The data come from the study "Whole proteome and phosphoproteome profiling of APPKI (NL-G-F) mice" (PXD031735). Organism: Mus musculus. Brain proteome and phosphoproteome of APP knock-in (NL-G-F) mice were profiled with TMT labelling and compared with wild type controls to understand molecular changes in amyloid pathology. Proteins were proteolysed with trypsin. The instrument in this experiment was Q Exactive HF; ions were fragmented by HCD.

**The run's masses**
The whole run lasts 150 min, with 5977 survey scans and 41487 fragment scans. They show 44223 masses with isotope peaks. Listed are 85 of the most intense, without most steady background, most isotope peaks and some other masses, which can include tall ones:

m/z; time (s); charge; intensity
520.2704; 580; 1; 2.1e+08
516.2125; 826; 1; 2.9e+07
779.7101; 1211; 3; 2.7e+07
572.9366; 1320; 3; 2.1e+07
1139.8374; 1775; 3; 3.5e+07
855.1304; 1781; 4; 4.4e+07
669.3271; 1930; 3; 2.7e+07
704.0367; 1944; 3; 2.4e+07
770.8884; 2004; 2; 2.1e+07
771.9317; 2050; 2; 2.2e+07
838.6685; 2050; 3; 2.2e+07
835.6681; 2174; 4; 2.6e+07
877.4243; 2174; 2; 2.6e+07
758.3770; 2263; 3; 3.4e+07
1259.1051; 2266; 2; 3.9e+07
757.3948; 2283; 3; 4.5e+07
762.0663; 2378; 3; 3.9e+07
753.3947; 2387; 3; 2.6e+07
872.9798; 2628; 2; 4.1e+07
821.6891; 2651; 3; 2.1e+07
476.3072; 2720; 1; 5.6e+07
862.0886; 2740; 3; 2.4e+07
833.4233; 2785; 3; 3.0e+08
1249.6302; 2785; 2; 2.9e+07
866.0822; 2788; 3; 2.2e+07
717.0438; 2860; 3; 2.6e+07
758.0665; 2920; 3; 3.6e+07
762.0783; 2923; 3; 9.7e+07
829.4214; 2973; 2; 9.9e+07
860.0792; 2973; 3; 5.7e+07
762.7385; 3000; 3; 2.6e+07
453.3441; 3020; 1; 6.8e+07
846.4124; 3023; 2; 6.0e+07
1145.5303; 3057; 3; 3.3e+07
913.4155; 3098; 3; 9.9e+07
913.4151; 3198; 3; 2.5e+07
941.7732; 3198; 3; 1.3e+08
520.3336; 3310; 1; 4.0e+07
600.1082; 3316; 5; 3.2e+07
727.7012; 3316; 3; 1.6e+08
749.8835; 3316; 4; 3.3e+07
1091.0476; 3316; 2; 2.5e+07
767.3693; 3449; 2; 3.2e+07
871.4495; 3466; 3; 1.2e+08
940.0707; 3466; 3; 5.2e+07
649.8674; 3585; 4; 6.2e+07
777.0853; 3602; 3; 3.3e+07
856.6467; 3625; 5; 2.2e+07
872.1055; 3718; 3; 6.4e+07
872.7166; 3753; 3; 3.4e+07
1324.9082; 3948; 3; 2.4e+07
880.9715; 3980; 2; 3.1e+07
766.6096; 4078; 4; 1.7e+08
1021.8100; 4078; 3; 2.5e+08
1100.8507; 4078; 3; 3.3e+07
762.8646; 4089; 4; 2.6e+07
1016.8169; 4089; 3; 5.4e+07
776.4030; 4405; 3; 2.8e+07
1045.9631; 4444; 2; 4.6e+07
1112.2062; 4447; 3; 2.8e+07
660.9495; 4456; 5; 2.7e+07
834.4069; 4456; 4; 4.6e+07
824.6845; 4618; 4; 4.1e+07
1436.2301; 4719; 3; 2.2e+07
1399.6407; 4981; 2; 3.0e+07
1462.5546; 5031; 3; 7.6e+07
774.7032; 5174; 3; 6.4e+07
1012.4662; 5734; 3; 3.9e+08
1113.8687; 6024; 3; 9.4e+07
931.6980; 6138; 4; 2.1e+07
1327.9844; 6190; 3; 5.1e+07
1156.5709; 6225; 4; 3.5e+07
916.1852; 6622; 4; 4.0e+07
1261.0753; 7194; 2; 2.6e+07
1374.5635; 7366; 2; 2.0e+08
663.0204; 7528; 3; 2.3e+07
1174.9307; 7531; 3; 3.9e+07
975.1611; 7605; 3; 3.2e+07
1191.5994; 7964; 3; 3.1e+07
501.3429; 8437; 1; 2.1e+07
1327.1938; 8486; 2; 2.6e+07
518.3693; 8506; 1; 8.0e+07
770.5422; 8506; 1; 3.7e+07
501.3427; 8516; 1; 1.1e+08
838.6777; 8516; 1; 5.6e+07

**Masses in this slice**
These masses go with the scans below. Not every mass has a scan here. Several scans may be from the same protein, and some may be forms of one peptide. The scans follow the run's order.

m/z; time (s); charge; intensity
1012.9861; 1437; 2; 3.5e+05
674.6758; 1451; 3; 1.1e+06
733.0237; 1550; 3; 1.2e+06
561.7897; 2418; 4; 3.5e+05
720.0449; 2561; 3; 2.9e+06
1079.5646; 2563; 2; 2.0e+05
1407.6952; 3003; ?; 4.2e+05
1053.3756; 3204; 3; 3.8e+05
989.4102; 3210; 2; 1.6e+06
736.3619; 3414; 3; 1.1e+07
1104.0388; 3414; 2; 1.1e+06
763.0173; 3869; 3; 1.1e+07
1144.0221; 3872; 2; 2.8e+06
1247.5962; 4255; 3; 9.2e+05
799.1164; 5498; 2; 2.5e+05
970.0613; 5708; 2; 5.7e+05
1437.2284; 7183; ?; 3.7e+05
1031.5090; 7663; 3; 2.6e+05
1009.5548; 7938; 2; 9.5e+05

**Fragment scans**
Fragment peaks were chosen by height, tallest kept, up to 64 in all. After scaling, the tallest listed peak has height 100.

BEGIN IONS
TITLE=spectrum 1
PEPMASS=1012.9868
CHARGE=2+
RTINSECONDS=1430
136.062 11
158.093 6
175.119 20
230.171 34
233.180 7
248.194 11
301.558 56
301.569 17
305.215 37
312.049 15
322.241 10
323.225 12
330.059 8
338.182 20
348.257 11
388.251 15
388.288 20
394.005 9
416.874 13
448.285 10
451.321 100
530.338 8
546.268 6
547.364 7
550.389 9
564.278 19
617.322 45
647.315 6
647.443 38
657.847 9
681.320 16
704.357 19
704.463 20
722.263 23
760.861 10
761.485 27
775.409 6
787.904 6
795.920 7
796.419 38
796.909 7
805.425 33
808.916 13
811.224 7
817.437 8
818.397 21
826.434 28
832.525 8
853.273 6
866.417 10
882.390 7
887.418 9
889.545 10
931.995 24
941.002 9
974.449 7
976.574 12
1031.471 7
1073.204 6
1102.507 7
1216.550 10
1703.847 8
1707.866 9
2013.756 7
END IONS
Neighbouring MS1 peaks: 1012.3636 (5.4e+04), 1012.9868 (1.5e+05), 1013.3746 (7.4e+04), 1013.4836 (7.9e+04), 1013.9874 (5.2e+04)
Candidate sequences:
* (+304.21)-M(+15.99)NDSNS(+79.97)SGAGGPVK(+304.21) (leaning)
* (+304.21)-M(+15.99)NDS(+79.97)NSSGAGGPVK(+304.21) (doubtful)
The peaks do not settle the modification site.
Source protein: Ras-related protein Rab-8B (Rab8b, P61028)
Fragment assignments (top candidate):
ion	m/z
whole tag	305.22
y1	451.32
y2	550.39
b3-CH4SO	617.32
y3	647.44
b3	681.32
b4-CH4SO	704.36
y4	704.46
y5	761.49
b5-CH4SO	818.40
y6	832.53
b5	882.39
y7	889.55
y8	976.57

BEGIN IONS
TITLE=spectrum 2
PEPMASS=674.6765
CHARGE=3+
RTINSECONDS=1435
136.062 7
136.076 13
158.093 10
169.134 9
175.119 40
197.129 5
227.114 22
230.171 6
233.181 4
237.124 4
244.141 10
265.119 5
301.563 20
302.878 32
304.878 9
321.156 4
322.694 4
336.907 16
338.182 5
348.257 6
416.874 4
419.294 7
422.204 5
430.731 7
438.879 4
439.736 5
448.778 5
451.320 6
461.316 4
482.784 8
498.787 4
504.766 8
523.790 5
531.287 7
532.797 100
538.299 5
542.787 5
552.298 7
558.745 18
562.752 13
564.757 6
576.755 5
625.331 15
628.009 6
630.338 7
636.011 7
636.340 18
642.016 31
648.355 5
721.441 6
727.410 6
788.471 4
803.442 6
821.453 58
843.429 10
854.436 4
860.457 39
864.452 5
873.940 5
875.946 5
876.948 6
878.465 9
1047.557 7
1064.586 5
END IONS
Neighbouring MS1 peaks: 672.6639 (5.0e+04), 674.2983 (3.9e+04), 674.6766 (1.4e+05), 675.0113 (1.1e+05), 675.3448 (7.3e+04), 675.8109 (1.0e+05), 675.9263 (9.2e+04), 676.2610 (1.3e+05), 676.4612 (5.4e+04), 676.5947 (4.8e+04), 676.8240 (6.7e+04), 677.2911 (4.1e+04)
Candidate sequences:
* (+304.21)-RNS(+79.97)TDSRPVSVTYR (fairly confident)
* (+304.21)-RNST(+79.97)DSRPVSVTYR (doubtful)
The peaks do not settle the modification site.
Source protein: WD repeat-containing protein 20 (Wdr20, Q3UWE6)
Fragment assignments (top candidate):
ion	m/z
immonium Y	136.08
y1-NH3	158.09
int PV-CO	169.13
y1	175.12
int PV	197.13
int TY-CO	237.12
int SR	244.14
int TY	265.12
y2-NH3	321.16
b3-H3PO4²⁺	322.69
y2	338.18
b4²⁺	422.20
b5-H3PO4²⁺	430.73
b1	461.32
y9-H2O²⁺	523.79
y9²⁺	532.80
y4	538.30
b7-H3PO4²⁺	552.30
y5	625.33
parent-H3PO4³⁺	642.02
y7-H2O	803.44
y7	821.45
b5-H3PO4	860.46
y9-NH3	1047.56
y9	1064.59

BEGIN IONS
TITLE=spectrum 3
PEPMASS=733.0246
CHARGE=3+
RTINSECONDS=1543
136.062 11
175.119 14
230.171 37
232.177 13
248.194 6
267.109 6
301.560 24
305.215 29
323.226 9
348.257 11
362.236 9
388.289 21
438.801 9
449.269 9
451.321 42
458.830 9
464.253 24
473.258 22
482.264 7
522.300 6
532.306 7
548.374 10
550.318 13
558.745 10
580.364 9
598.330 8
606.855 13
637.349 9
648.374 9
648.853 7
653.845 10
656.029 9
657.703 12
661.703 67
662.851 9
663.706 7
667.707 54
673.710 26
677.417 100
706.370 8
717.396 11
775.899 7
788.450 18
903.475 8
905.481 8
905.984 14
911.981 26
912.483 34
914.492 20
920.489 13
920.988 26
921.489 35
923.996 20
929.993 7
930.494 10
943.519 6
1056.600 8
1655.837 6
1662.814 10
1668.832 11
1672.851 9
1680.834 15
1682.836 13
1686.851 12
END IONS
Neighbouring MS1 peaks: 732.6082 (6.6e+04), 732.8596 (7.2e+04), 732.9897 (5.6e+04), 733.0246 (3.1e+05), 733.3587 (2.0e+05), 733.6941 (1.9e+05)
Candidate sequences:
* (+304.21)-GSTSS(+79.97)T(+79.97)RLHEPEK(+304.21) (confident)
Source protein: Tyrosine-protein phosphatase non-receptor type substrate 1 (Sirpa, P97797)
Fragment assignments:
ion	m/z
whole tag	305.22
b1	362.24
b2	449.27
y1	451.32
b3-H2O	532.31
b3	550.32
y2	580.36
y7²⁺	606.86
b4	637.35
y8-H3PO4²⁺	648.37
y3	677.42
b5-H3PO4	706.37
y4-H2O	788.45
y5	943.52
y6	1056.60

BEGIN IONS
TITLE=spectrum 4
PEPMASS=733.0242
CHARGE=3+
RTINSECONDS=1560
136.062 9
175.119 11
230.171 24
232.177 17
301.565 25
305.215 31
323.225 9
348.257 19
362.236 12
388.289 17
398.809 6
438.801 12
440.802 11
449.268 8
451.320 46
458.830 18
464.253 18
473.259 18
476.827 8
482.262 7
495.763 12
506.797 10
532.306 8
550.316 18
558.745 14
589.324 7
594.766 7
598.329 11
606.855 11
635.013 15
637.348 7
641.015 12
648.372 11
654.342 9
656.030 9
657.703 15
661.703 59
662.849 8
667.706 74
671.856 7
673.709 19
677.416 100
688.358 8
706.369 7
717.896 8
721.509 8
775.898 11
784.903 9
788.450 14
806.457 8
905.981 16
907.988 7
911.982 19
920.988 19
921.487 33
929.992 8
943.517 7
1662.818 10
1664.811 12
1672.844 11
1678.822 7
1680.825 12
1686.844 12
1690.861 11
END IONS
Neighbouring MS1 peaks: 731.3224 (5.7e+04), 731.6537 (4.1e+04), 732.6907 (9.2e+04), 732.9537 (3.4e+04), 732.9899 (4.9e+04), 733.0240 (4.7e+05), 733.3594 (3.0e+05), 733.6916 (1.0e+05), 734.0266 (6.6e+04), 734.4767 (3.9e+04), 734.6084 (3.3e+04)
The same precursor as scan 3 and at about the same time. Shared peaks include that scan's b1, b2, b3, b4, y1, y3, y5 and y7²⁺.
Candidate sequences:
* (+304.21)-GSTSS(+79.97)T(+79.97)RLHEPEK(+304.21) (confident)
Source protein: Tyrosine-protein phosphatase non-receptor type substrate 1 (Sirpa, P97797)
Fragment assignments:
ion	m/z
whole tag	305.22
b1	362.24
b2	449.27
y1	451.32
b3-H2O	532.31
b3	550.32
y7²⁺	606.86
b4	637.35
y8-H3PO4²⁺	648.37
y3	677.42
y8-H2O²⁺	688.36
b5-H3PO4	706.37
y4-H2O	788.45
y4	806.46
y5	943.52

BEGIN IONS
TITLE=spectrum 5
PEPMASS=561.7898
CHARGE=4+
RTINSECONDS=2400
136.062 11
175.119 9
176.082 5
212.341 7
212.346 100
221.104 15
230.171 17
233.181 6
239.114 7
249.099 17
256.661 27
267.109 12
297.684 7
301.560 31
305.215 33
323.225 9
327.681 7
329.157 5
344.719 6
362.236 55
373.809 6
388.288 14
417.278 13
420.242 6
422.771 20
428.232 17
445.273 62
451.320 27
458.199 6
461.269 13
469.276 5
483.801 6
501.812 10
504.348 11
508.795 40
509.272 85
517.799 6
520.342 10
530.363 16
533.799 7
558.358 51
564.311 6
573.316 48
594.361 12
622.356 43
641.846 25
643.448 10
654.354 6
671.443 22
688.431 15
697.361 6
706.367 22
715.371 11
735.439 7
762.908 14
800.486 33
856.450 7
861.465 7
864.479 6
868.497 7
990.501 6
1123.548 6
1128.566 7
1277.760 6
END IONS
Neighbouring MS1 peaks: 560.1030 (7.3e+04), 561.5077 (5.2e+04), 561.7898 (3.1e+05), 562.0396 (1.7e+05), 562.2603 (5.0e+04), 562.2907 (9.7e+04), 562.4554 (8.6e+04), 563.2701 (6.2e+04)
Candidate sequences:
* (+304.21)-GM(+15.99)IIEHEGDRPAS(+79.97)K(+304.21) (confident)
Source protein: Sodium/calcium exchanger 1 (Slc8a1, P70414)
Fragment assignments:
ion	m/z
whole tag	305.22
int GDR	329.16
y4-H3PO4²⁺	344.72
b1	362.24
y5-H3PO4²⁺	422.77
b2-CH4SO	445.27
y1	451.32
int EGDR	458.20
y7-H3PO4²⁺	508.80
b2	509.27
y2-H3PO4	520.34
b3-CH4SO	558.36
y8-H3PO4²⁺	573.32
a3	594.36
b3	622.36
y9-H3PO4²⁺	641.85
b4-CH4SO	671.44
y4-H3PO4	688.43
y10-H3PO4²⁺	706.37
b4	735.44
y11-H3PO4²⁺	762.91
b5-CH4SO	800.49
b5	864.48

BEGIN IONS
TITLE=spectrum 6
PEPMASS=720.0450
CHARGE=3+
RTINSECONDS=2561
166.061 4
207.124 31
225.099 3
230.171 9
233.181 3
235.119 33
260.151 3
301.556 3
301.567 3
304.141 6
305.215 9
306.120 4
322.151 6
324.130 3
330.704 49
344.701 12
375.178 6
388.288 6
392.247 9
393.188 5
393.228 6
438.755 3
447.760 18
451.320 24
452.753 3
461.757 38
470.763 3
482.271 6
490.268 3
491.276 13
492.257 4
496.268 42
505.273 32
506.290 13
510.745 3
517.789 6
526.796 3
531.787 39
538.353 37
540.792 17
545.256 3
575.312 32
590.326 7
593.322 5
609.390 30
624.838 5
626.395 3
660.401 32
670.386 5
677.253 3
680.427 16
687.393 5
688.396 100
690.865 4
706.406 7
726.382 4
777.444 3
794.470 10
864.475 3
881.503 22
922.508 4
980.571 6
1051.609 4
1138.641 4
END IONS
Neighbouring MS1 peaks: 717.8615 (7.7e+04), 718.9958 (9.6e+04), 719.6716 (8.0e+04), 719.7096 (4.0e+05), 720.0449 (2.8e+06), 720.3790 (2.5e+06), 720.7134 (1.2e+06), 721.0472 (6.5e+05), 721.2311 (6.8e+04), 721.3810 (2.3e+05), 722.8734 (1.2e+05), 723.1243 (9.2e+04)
Candidate sequences:
* (+304.21)-SNS(+79.97)LPHSAVSNAASK(+304.21) (fairly confident)
Source protein: WD repeat-containing protein 20 (Wdr20, Q3UWE6)
Fragment assignments:
ion	m/z
int PH-CO	207.12
int HS	225.10
int PH	235.12
int PHS-H2O	304.14
whole tag	305.22
int PHS	322.15
b1	392.25
int PHSA	393.19
y1	451.32
b6-H3PO4²⁺	461.76
y7-NH3²⁺	482.27
int PHSAV	492.26
b7-H3PO4²⁺	505.27
b2	506.29
b6²⁺	510.75
y8-NH3²⁺	517.79
y2	538.35
b8-H3PO4²⁺	540.79
b7-H2O²⁺	545.26
b3-H3PO4	575.31
b9-H3PO4²⁺	590.33
y3	609.39
y4	680.43
b4-H3PO4	688.40
b11-H3PO4²⁺	690.87
b12-H3PO4²⁺	726.38
y5-NH3	777.44
y5	794.47
y6-NH3	864.48
y6	881.50
b6-H3PO4	922.51
y7	980.57
y8	1051.61
y9	1138.64

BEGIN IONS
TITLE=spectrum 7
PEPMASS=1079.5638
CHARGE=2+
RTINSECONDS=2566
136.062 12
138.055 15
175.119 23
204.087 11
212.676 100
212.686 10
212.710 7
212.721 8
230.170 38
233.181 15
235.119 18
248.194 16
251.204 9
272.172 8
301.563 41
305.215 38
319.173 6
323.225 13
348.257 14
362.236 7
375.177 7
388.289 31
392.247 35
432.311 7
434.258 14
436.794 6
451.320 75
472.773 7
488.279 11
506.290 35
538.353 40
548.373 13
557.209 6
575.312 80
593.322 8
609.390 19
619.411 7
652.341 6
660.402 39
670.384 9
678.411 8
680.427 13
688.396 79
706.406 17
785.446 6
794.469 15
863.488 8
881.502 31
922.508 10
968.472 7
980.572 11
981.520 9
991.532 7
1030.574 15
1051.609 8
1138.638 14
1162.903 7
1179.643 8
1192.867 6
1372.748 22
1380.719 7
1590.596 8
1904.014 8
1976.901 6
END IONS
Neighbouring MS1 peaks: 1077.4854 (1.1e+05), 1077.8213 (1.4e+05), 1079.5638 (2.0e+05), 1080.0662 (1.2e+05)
Same neutral mass as scan 6, in a different charge state and at about the same time. Shared peaks include scan 6's y2, y3, y4, y5, y6, y7, y8 and y9.
Candidate sequences:
* (+304.21)-SNS(+79.97)LPHSAVSNAASK(+304.21) (confident)
Source protein: WD repeat-containing protein 20 (Wdr20, Q3UWE6)
Fragment assignments:
ion	m/z
int PH	235.12
whole tag	305.22
b1	392.25
y1	451.32
b2-H2O	488.28
b2	506.29
y2	538.35
b3-H3PO4	575.31
y3	609.39
y4	680.43
b4-H3PO4	688.40
b5-H3PO4	785.45
y5	794.47
y6-H2O	863.49
y6	881.50
b6-H3PO4	922.51
y7	980.57
parent-H3PO4²⁺	1030.57
y8	1051.61
y9	1138.64
b9-H3PO4	1179.64
y11	1372.75
b11-H3PO4	1380.72

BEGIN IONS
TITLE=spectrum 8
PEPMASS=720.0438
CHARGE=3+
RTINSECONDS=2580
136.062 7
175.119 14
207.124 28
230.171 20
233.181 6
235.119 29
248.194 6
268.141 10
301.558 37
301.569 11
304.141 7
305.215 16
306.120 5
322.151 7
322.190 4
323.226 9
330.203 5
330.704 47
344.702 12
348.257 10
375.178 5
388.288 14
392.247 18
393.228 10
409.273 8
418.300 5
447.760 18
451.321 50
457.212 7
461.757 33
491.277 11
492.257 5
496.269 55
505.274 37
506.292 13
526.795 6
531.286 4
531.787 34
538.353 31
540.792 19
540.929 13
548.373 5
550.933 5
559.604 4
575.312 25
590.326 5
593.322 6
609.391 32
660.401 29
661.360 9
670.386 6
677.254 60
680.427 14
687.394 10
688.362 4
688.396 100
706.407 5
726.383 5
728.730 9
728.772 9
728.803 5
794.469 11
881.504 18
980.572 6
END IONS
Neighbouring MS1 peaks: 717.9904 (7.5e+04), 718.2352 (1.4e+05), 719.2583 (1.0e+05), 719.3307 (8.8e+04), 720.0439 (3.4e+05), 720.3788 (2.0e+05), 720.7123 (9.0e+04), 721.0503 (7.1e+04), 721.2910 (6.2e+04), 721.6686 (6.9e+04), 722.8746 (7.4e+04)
The same neutral mass as scan 7, in a different charge state and at about the same time. Shared peaks include scan 7's b2, y1, y2, y3, y4, y5, y6 and y7.
Candidate sequences:
* (+304.21)-SNS(+79.97)LPHSAVSNAASK(+304.21) (fairly confident)
* (+304.21)-SNSLPHS(+79.97)AVSNAASK(+304.21) (doubtful)
The peaks do not settle the modification site.
Source protein: WD repeat-containing protein 20 (Wdr20, Q3UWE6)
Fragment assignments (top candidate):
ion	m/z
int PHS-H2O	304.14
whole tag	305.22
int PHS	322.15
b1	392.25
y1	451.32
b6-H3PO4²⁺	461.76
int PHSAV	492.26
b7-H3PO4²⁺	505.27
b2	506.29
y2	538.35
b8-H3PO4²⁺	540.79
b3-H3PO4	575.31
b9-H3PO4²⁺	590.33
y3	609.39
y4	680.43
b4-H3PO4	688.40
b12-H3PO4²⁺	726.38
y5	794.47
y6	881.50
y7	980.57

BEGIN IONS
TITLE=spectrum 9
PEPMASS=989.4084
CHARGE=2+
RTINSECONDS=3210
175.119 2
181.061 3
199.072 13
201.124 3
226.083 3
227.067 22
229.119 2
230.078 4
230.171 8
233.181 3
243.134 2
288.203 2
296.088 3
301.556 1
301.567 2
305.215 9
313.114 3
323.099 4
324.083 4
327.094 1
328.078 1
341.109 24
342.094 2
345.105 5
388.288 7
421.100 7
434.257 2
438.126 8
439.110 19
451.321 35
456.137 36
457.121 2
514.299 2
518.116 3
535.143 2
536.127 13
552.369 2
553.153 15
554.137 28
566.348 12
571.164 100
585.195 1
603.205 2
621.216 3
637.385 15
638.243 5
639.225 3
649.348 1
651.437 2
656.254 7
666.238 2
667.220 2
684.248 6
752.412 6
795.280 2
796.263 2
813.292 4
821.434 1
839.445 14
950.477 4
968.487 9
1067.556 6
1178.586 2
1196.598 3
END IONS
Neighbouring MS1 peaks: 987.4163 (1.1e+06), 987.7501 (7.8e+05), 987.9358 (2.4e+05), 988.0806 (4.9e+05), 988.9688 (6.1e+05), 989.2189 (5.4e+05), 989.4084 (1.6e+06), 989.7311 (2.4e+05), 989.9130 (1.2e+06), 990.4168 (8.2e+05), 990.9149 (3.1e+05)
Candidate sequences:
* (+42.01)-S(+79.97)DNDDIEVESDADK(+304.21) (confident)
Source protein: Isoform 2 of Protein max (Max, P28574-2)
Fragment assignments:
ion	m/z
int DI-CO	201.12
b2-H3PO4	227.07
int DI	229.12
int DN	230.08
int IE	243.13
whole tag	305.22
b3-H3PO4	341.11
int DND	345.11
y1	451.32
b4-H3PO4	456.14
y2	566.35
b5-H3PO4	571.16
y3	637.39
b6-H3PO4	684.25
y4	752.41
b7-H3PO4	813.29
y5-H2O	821.43
y5	839.45
y6-H2O	950.48
y6	968.49
y7	1067.56
y8-H2O	1178.59
y8	1196.60

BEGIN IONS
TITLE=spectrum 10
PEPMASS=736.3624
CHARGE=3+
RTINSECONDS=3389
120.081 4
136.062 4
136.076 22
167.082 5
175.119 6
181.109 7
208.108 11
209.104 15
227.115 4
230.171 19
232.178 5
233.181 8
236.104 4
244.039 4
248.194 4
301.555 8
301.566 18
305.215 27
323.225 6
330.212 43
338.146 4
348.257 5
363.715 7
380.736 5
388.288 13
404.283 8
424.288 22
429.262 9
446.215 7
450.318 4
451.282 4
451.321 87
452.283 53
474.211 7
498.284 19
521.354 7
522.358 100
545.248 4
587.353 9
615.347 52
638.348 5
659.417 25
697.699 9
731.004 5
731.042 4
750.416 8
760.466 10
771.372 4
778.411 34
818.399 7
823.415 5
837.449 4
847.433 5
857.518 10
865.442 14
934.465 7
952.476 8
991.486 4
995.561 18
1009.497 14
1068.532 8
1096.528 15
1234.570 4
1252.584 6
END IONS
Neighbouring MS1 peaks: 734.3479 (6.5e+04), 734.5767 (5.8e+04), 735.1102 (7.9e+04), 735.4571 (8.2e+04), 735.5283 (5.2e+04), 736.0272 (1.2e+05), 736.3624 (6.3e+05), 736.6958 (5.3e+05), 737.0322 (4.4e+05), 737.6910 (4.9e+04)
Candidate sequences:
* (+304.21)-FYYSSGSSS(+79.97)PTHAK(+304.21) (leaning)
* (+304.21)-FYYSSGSS(+79.97)SPTHAK(+304.21) (doubtful)
The peaks do not settle the modification site.
Source protein: Claudin-11 (Cldn11, Q60771)
Fragment assignments (top candidate):
ion	m/z
immonium F	120.08
immonium Y	136.08
int HA-CO	181.11
int HA	209.10
whole tag	305.22
y3²⁺	330.21
y4²⁺	380.74
a1	424.29
y5²⁺	429.26
y1	451.32
b1	452.28
y2	522.36
a2	587.35
b2	615.35
y3	659.42
a3	750.42
y4	760.47
b3	778.41
a4	837.45
b4-H2O	847.43
y5	857.52
b4	865.44
b5-H2O	934.47
b5	952.48
b6-H2O	991.49
b6	1009.50
a7	1068.53
b7	1096.53
b9-H3PO4	1252.58

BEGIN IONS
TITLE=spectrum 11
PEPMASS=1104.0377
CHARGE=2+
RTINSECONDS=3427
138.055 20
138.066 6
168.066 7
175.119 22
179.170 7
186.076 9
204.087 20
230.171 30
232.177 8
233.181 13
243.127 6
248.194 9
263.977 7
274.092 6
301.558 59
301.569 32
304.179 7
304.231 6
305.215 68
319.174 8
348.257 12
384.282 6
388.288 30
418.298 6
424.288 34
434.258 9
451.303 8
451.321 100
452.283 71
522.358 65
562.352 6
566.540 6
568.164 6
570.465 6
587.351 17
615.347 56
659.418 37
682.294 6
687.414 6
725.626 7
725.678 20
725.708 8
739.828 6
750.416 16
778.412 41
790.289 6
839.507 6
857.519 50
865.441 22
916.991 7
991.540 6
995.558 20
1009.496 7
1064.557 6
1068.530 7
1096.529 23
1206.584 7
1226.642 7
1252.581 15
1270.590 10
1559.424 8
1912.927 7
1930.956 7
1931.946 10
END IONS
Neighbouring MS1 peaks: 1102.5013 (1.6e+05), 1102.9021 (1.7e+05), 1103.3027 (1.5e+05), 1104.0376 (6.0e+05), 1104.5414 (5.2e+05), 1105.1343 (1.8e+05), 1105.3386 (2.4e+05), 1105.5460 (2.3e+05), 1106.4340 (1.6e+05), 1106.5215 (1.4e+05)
Candidate sequences:
* (+304.21)-FYYSSGSSS(+79.97)PTHAK(+304.21) (fairly confident)
* (+304.21)-FYYSSGSS(+79.97)SPTHAK(+304.21) (doubtful)
The peaks do not settle the modification site.
Source protein: Claudin-11 (Cldn11, Q60771)
Fragment assignments (top candidate):
ion	m/z
whole tag	305.22
a1	424.29
y1	451.32
b1	452.28
y2	522.36
a2	587.35
b2	615.35
y3	659.42
a3	750.42
b3	778.41
y5-H2O	839.51
y5	857.52
b4	865.44
b6	1009.50
a7	1068.53
b7	1096.53
b9-H3PO4	1252.58

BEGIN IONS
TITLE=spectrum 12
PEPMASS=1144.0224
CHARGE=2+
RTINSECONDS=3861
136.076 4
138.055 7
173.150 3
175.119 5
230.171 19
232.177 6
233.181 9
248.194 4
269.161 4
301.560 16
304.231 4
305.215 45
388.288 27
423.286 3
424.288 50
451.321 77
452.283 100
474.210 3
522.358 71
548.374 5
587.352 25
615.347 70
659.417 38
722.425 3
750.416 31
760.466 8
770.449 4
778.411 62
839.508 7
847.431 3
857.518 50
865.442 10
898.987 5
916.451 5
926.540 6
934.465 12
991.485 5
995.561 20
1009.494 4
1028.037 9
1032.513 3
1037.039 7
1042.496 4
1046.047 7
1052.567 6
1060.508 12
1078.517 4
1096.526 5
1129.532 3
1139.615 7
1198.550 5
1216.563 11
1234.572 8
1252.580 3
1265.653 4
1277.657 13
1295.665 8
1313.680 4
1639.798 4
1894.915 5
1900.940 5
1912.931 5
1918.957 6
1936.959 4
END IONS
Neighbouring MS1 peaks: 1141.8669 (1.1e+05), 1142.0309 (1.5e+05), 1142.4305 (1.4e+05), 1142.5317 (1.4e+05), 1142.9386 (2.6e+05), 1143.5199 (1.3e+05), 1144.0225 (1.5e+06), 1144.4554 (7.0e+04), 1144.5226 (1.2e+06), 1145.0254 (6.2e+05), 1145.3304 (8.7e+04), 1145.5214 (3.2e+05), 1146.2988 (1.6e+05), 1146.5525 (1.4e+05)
Against scan 11, this peptide measures about 79.97 Da heavier. Recurring here: scan 11's b3, b4, b6, b7, y1, y2, y3 and y5.
Candidate sequences:
* (+304.21)-FYYSSGSS(+79.97)S(+79.97)PTHAK(+304.21) (fairly confident)
* (+304.21)-FYYSSGS(+79.97)SS(+79.97)PTHAK(+304.21) (doubtful)
The peaks do not settle the modification site.
Source protein: Claudin-11 (Cldn11, Q60771)
Fragment assignments (top candidate):
ion	m/z
immonium Y	136.08
whole tag	305.22
a1	424.29
y1	451.32
b1	452.28
y2	522.36
a2	587.35
b2	615.35
y3	659.42
a3	750.42
y4	760.47
b3	778.41
y5-H2O	839.51
b4-H2O	847.43
y5	857.52
b4	865.44
y6-H3PO4	926.54
b5-H2O	934.47
b6-H2O	991.49
b6	1009.49
b7-H2O	1078.52
b7	1096.53

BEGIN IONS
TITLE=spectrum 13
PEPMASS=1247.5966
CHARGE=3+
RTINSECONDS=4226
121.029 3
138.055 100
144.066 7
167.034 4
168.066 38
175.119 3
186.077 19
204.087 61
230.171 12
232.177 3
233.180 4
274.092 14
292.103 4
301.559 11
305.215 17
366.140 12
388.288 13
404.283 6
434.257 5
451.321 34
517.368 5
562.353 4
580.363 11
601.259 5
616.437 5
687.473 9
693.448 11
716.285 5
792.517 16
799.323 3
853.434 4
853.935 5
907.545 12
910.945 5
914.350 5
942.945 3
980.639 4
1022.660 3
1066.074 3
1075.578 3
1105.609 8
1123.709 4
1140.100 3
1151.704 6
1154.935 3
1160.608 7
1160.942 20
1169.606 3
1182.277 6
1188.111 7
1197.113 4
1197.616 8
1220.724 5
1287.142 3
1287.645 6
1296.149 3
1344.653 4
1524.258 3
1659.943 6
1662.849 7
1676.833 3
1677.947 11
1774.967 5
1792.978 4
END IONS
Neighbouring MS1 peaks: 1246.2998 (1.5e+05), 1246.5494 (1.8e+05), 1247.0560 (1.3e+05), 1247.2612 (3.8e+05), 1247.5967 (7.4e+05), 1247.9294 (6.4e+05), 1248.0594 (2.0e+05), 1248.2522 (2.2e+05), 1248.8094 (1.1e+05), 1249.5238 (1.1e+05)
Candidate sequences:
* (+304.21)-S(+79.97)EC(+57.02)QGQMERQM(+15.99)AAIQGK(+304.21)NES(+79.97)LEK(+304.21) (doubtful)
* (+304.21)-S(+79.97)EC(+57.02)QGQM(+15.99)ERQMAAIQGK(+304.21)NES(+79.97)LEK(+304.21) (doubtful)
The peaks do not settle the modification site.
Source protein: Coiled-coil domain-containing protein 158 (Ccdc158, Q8CDI6), if the peptide is right
Fragment assignments (top candidate):
ion	m/z
whole tag	305.22
y1	451.32
y2-H2O	562.35
y2	580.36
b2	601.26
y3	693.45

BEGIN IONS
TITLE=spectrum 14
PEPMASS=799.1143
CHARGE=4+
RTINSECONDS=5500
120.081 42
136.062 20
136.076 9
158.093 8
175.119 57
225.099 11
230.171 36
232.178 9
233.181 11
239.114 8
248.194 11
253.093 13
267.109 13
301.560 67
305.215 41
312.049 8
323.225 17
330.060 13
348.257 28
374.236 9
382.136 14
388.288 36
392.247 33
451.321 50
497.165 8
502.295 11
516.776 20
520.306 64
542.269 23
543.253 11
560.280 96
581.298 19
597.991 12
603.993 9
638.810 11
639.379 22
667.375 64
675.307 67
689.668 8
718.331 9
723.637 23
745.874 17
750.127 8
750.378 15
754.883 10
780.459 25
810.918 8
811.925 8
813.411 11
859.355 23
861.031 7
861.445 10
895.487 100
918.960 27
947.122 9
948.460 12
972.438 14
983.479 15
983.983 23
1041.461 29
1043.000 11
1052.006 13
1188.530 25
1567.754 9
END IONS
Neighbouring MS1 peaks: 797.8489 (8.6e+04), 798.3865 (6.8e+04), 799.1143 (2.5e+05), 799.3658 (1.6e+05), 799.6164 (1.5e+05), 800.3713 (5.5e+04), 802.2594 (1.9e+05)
Candidate sequences:
* (+304.21)-SQFLDHEDTK(+304.21)FS(+79.97)LS(+79.97)DDQQER (leaning)
* (+304.21)-SQFLDHEDT(+79.97)K(+304.21)FSLS(+79.97)DDQQER (doubtful)
The peaks do not settle the modification site.
Source protein: Ankyrin repeat domain-containing protein 11 (Ankrd11, E9Q4F7)
Fragment assignments (top candidate):
ion	m/z
immonium F	120.08
y1-NH3	158.09
y1	175.12
int DH-CO	225.10
int HE-CO	239.11
int DH	253.09
int HE	267.11
whole tag	305.22
int DHE	382.14
b1	392.25
int DHED	497.17
b2-H2O	502.30
b6²⁺	516.78
b2	520.31
y4-H2O	542.27
y4-NH3	543.25
y4	560.28
b7²⁺	581.30
b10³⁺	603.99
b8²⁺	638.81
a3	639.38
b3	667.38
y5	675.31
b4	780.46
y7-H3PO4	859.36
b5	895.49
y8-H3PO4	972.44

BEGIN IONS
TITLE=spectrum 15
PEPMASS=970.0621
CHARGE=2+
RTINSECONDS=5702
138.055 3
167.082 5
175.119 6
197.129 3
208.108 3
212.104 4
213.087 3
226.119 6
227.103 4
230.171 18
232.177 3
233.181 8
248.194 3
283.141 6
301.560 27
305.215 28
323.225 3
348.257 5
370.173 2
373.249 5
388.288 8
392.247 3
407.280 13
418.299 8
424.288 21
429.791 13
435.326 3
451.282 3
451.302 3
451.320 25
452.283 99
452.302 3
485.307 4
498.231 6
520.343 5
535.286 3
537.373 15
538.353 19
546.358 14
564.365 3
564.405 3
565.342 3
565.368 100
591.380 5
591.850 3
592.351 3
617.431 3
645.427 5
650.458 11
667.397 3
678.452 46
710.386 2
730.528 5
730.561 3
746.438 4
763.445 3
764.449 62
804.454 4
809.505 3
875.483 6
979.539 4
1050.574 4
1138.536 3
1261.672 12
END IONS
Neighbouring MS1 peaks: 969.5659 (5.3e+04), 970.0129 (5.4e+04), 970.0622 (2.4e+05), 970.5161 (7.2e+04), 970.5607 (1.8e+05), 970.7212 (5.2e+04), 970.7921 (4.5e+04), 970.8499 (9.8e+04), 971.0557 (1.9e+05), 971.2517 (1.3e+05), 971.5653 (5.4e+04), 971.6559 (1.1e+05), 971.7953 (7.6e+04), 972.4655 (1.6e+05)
Candidate sequences:
* (+304.21)-FLIPNASQPESK(+304.21) (confident)
Source protein: 14-3-3 protein zeta/delta (Ywhaz, P63101)
Fragment assignments:
ion	m/z
int PN	212.10
int QP	226.12
int PE	227.10
int PNA	283.14
whole tag	305.22
int PNAS	370.17
a1	424.29
y1	451.32
b1	452.28
int PNASQ	498.23
y2-H2O	520.34
a2	537.37
y2	538.35
b2	565.37
a3	650.46
y3	667.40
b3	678.45
y4-H2O	746.44
y4	764.45
y5-NH3	875.48
y6	979.54
y7	1050.57
y9	1261.67

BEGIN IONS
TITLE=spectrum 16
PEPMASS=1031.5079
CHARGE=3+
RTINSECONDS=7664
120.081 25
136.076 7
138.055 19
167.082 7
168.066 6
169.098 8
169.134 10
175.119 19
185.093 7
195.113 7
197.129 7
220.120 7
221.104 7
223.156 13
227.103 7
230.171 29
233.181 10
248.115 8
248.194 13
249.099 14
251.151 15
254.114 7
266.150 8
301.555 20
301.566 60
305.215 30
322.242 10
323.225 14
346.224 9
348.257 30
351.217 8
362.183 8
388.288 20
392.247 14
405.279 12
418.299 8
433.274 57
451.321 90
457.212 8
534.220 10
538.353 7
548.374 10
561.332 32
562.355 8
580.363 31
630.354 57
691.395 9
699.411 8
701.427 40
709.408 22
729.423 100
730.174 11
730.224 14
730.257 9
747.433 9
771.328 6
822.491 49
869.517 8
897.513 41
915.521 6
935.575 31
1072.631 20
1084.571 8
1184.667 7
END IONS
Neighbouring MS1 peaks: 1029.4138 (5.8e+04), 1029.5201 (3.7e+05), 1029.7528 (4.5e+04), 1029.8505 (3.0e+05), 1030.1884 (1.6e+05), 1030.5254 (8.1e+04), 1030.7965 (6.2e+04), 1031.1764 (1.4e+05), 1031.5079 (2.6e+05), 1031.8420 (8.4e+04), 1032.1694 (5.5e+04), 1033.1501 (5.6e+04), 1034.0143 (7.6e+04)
Candidate sequences:
* (+304.21)-QQS(+79.97)VPAPSSFDS(+79.97)PVQHLLEEK(+304.21) with an M+1 precursor (doubtful)
* (+304.21)-QQS(+79.97)VPAPS(+79.97)SFDSPVQHLLEEK(+304.21) with an M+1 precursor (doubtful)
* (+304.21)-QQS(+79.97)VPAPSS(+79.97)FDSPVQHLLEEK(+304.21) with an M+1 precursor (doubtful)
* (+304.21)-QQSVPAPS(+79.97)SFDS(+79.97)PVQHLLEEK(+304.21) with an M+1 precursor (doubtful)
The peaks do not settle the modification site.
Source protein: Ankyrin repeat domain-containing protein 11 (Ankrd11, E9Q4F7)
Fragment assignments (top candidate):
ion	m/z
immonium F	120.08
int PS-H2O	167.08
int PA	169.10
int VP-CO	169.13
int PS	185.09
int VP	197.13
int HL-CO	223.16
int HL	251.15
int PAP	266.15
whole tag	305.22
a1	405.28
b1	433.27
y1	451.32
int PSSFD	534.22
b2	561.33
y2-H2O	562.36
y2	580.36
b3-H3PO4	630.35
y3-H2O	691.40
y3	709.41
b4-H3PO4	729.42
y4	822.49
b6-H3PO4	897.51
y5	935.58
y6	1072.63

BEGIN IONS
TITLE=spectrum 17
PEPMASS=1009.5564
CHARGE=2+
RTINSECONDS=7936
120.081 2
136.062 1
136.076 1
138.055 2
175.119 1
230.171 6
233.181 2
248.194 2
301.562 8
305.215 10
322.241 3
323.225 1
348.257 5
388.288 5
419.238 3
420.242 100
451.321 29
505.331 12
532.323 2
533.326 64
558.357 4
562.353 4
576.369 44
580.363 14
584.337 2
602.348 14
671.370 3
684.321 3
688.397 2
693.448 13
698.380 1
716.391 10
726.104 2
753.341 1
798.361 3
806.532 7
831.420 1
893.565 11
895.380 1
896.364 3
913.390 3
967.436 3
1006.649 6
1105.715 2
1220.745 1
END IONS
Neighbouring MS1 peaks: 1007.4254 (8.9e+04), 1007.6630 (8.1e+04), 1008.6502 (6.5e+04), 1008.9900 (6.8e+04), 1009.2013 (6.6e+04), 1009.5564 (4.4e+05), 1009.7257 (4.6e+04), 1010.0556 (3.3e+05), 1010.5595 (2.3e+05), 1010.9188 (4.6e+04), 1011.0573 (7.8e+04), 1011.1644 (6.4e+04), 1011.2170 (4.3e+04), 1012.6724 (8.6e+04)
Candidate sequences:
* (+304.21)-DIC(+47.98)NDVLSLLEK(+304.21) (fairly confident)
Source protein: 14-3-3 protein zeta/delta (Ywhaz, P63101)
Fragment assignments:
ion	m/z
whole tag	305.22
b1	420.24
y1	451.32
a2	505.33
b2	533.33
y2-H2O	562.35
y2	580.36
b3	684.32
y3	693.45
b4	798.36
y4	806.53
y5	893.57
b5-H2O	895.38
b5-NH3	896.36
b5	913.39
y6	1006.65
y7	1105.72
y8	1220.75

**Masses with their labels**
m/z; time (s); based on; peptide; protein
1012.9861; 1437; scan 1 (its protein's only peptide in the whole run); (+304.21)-M(+15.99)NDSNS(+79.97)SGAGGPVK(+304.21) (site uncertain); Rab8b (rests on one peptide)
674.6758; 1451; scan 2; (+304.21)-RNS(+79.97)TDSRPVSVTYR (site uncertain); Wdr20
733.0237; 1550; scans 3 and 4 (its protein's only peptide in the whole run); (+304.21)-GSTSS(+79.97)T(+79.97)RLHEPEK(+304.21); Sirpa (rests on one peptide)
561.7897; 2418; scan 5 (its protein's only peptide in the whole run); (+304.21)-GM(+15.99)IIEHEGDRPAS(+79.97)K(+304.21); Slc8a1 (rests on one peptide)
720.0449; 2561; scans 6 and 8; (+304.21)-SNS(+79.97)LPHSAVSNAASK(+304.21); Wdr20
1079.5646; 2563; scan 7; (+304.21)-SNS(+79.97)LPHSAVSNAASK(+304.21); Wdr20
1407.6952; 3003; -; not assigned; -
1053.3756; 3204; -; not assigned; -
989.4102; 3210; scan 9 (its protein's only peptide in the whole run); (+42.01)-S(+79.97)DNDDIEVESDADK(+304.21); Max (rests on one peptide)
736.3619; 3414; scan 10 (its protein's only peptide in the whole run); (+304.21)-FYYSSGSSS(+79.97)PTHAK(+304.21) (site uncertain); Cldn11 (rests on one peptide)
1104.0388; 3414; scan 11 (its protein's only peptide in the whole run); (+304.21)-FYYSSGSSS(+79.97)PTHAK(+304.21) (site uncertain); Cldn11 (rests on one peptide)
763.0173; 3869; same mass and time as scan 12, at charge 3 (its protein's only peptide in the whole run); (+304.21)-FYYSSGSS(+79.97)S(+79.97)PTHAK(+304.21) (site uncertain); Cldn11 (rests on one peptide)
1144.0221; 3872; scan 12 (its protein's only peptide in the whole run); (+304.21)-FYYSSGSS(+79.97)S(+79.97)PTHAK(+304.21) (site uncertain); Cldn11 (rests on one peptide)
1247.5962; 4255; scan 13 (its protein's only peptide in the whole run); (+304.21)-S(+79.97)EC(+57.02)QGQMERQM(+15.99)AAIQGK(+304.21)NES(+79.97)LEK(+304.21) (only a guess); Ccdc158, if the peptide is right (rests on one peptide)
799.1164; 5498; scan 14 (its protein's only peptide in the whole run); (+304.21)-SQFLDHEDTK(+304.21)FS(+79.97)LS(+79.97)DDQQER (site uncertain); Ankrd11 (rests on one peptide)
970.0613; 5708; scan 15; (+304.21)-FLIPNASQPESK(+304.21); Ywhaz
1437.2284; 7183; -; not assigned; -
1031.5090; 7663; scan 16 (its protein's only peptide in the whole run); (+304.21)-QQS(+79.97)VPAPSSFDS(+79.97)PVQHLLEEK(+304.21) with an M+1 precursor (site uncertain); Ankrd11 (rests on one peptide)
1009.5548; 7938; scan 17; (+304.21)-DIC(+47.98)NDVLSLLEK(+304.21); Ywhaz

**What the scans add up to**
- Scans 2, 6, 7 and 8: 2 peptides of WD repeat-containing protein 20 (Wdr20, Q3UWE6). These scans cover residues 355-368 and 432-446 of its 569 residues.
- Scans 14 and 16: 2 peptides of Ankyrin repeat domain-containing protein 11 (Ankrd11, E9Q4F7). These scans cover residues 825-844 and 1797-1817 of its 2643 residues.
- Scans 15 and 17: 2 peptides of 14-3-3 protein zeta/delta (Ywhaz, P63101). These scans cover residues 92-115 of its 245 residues.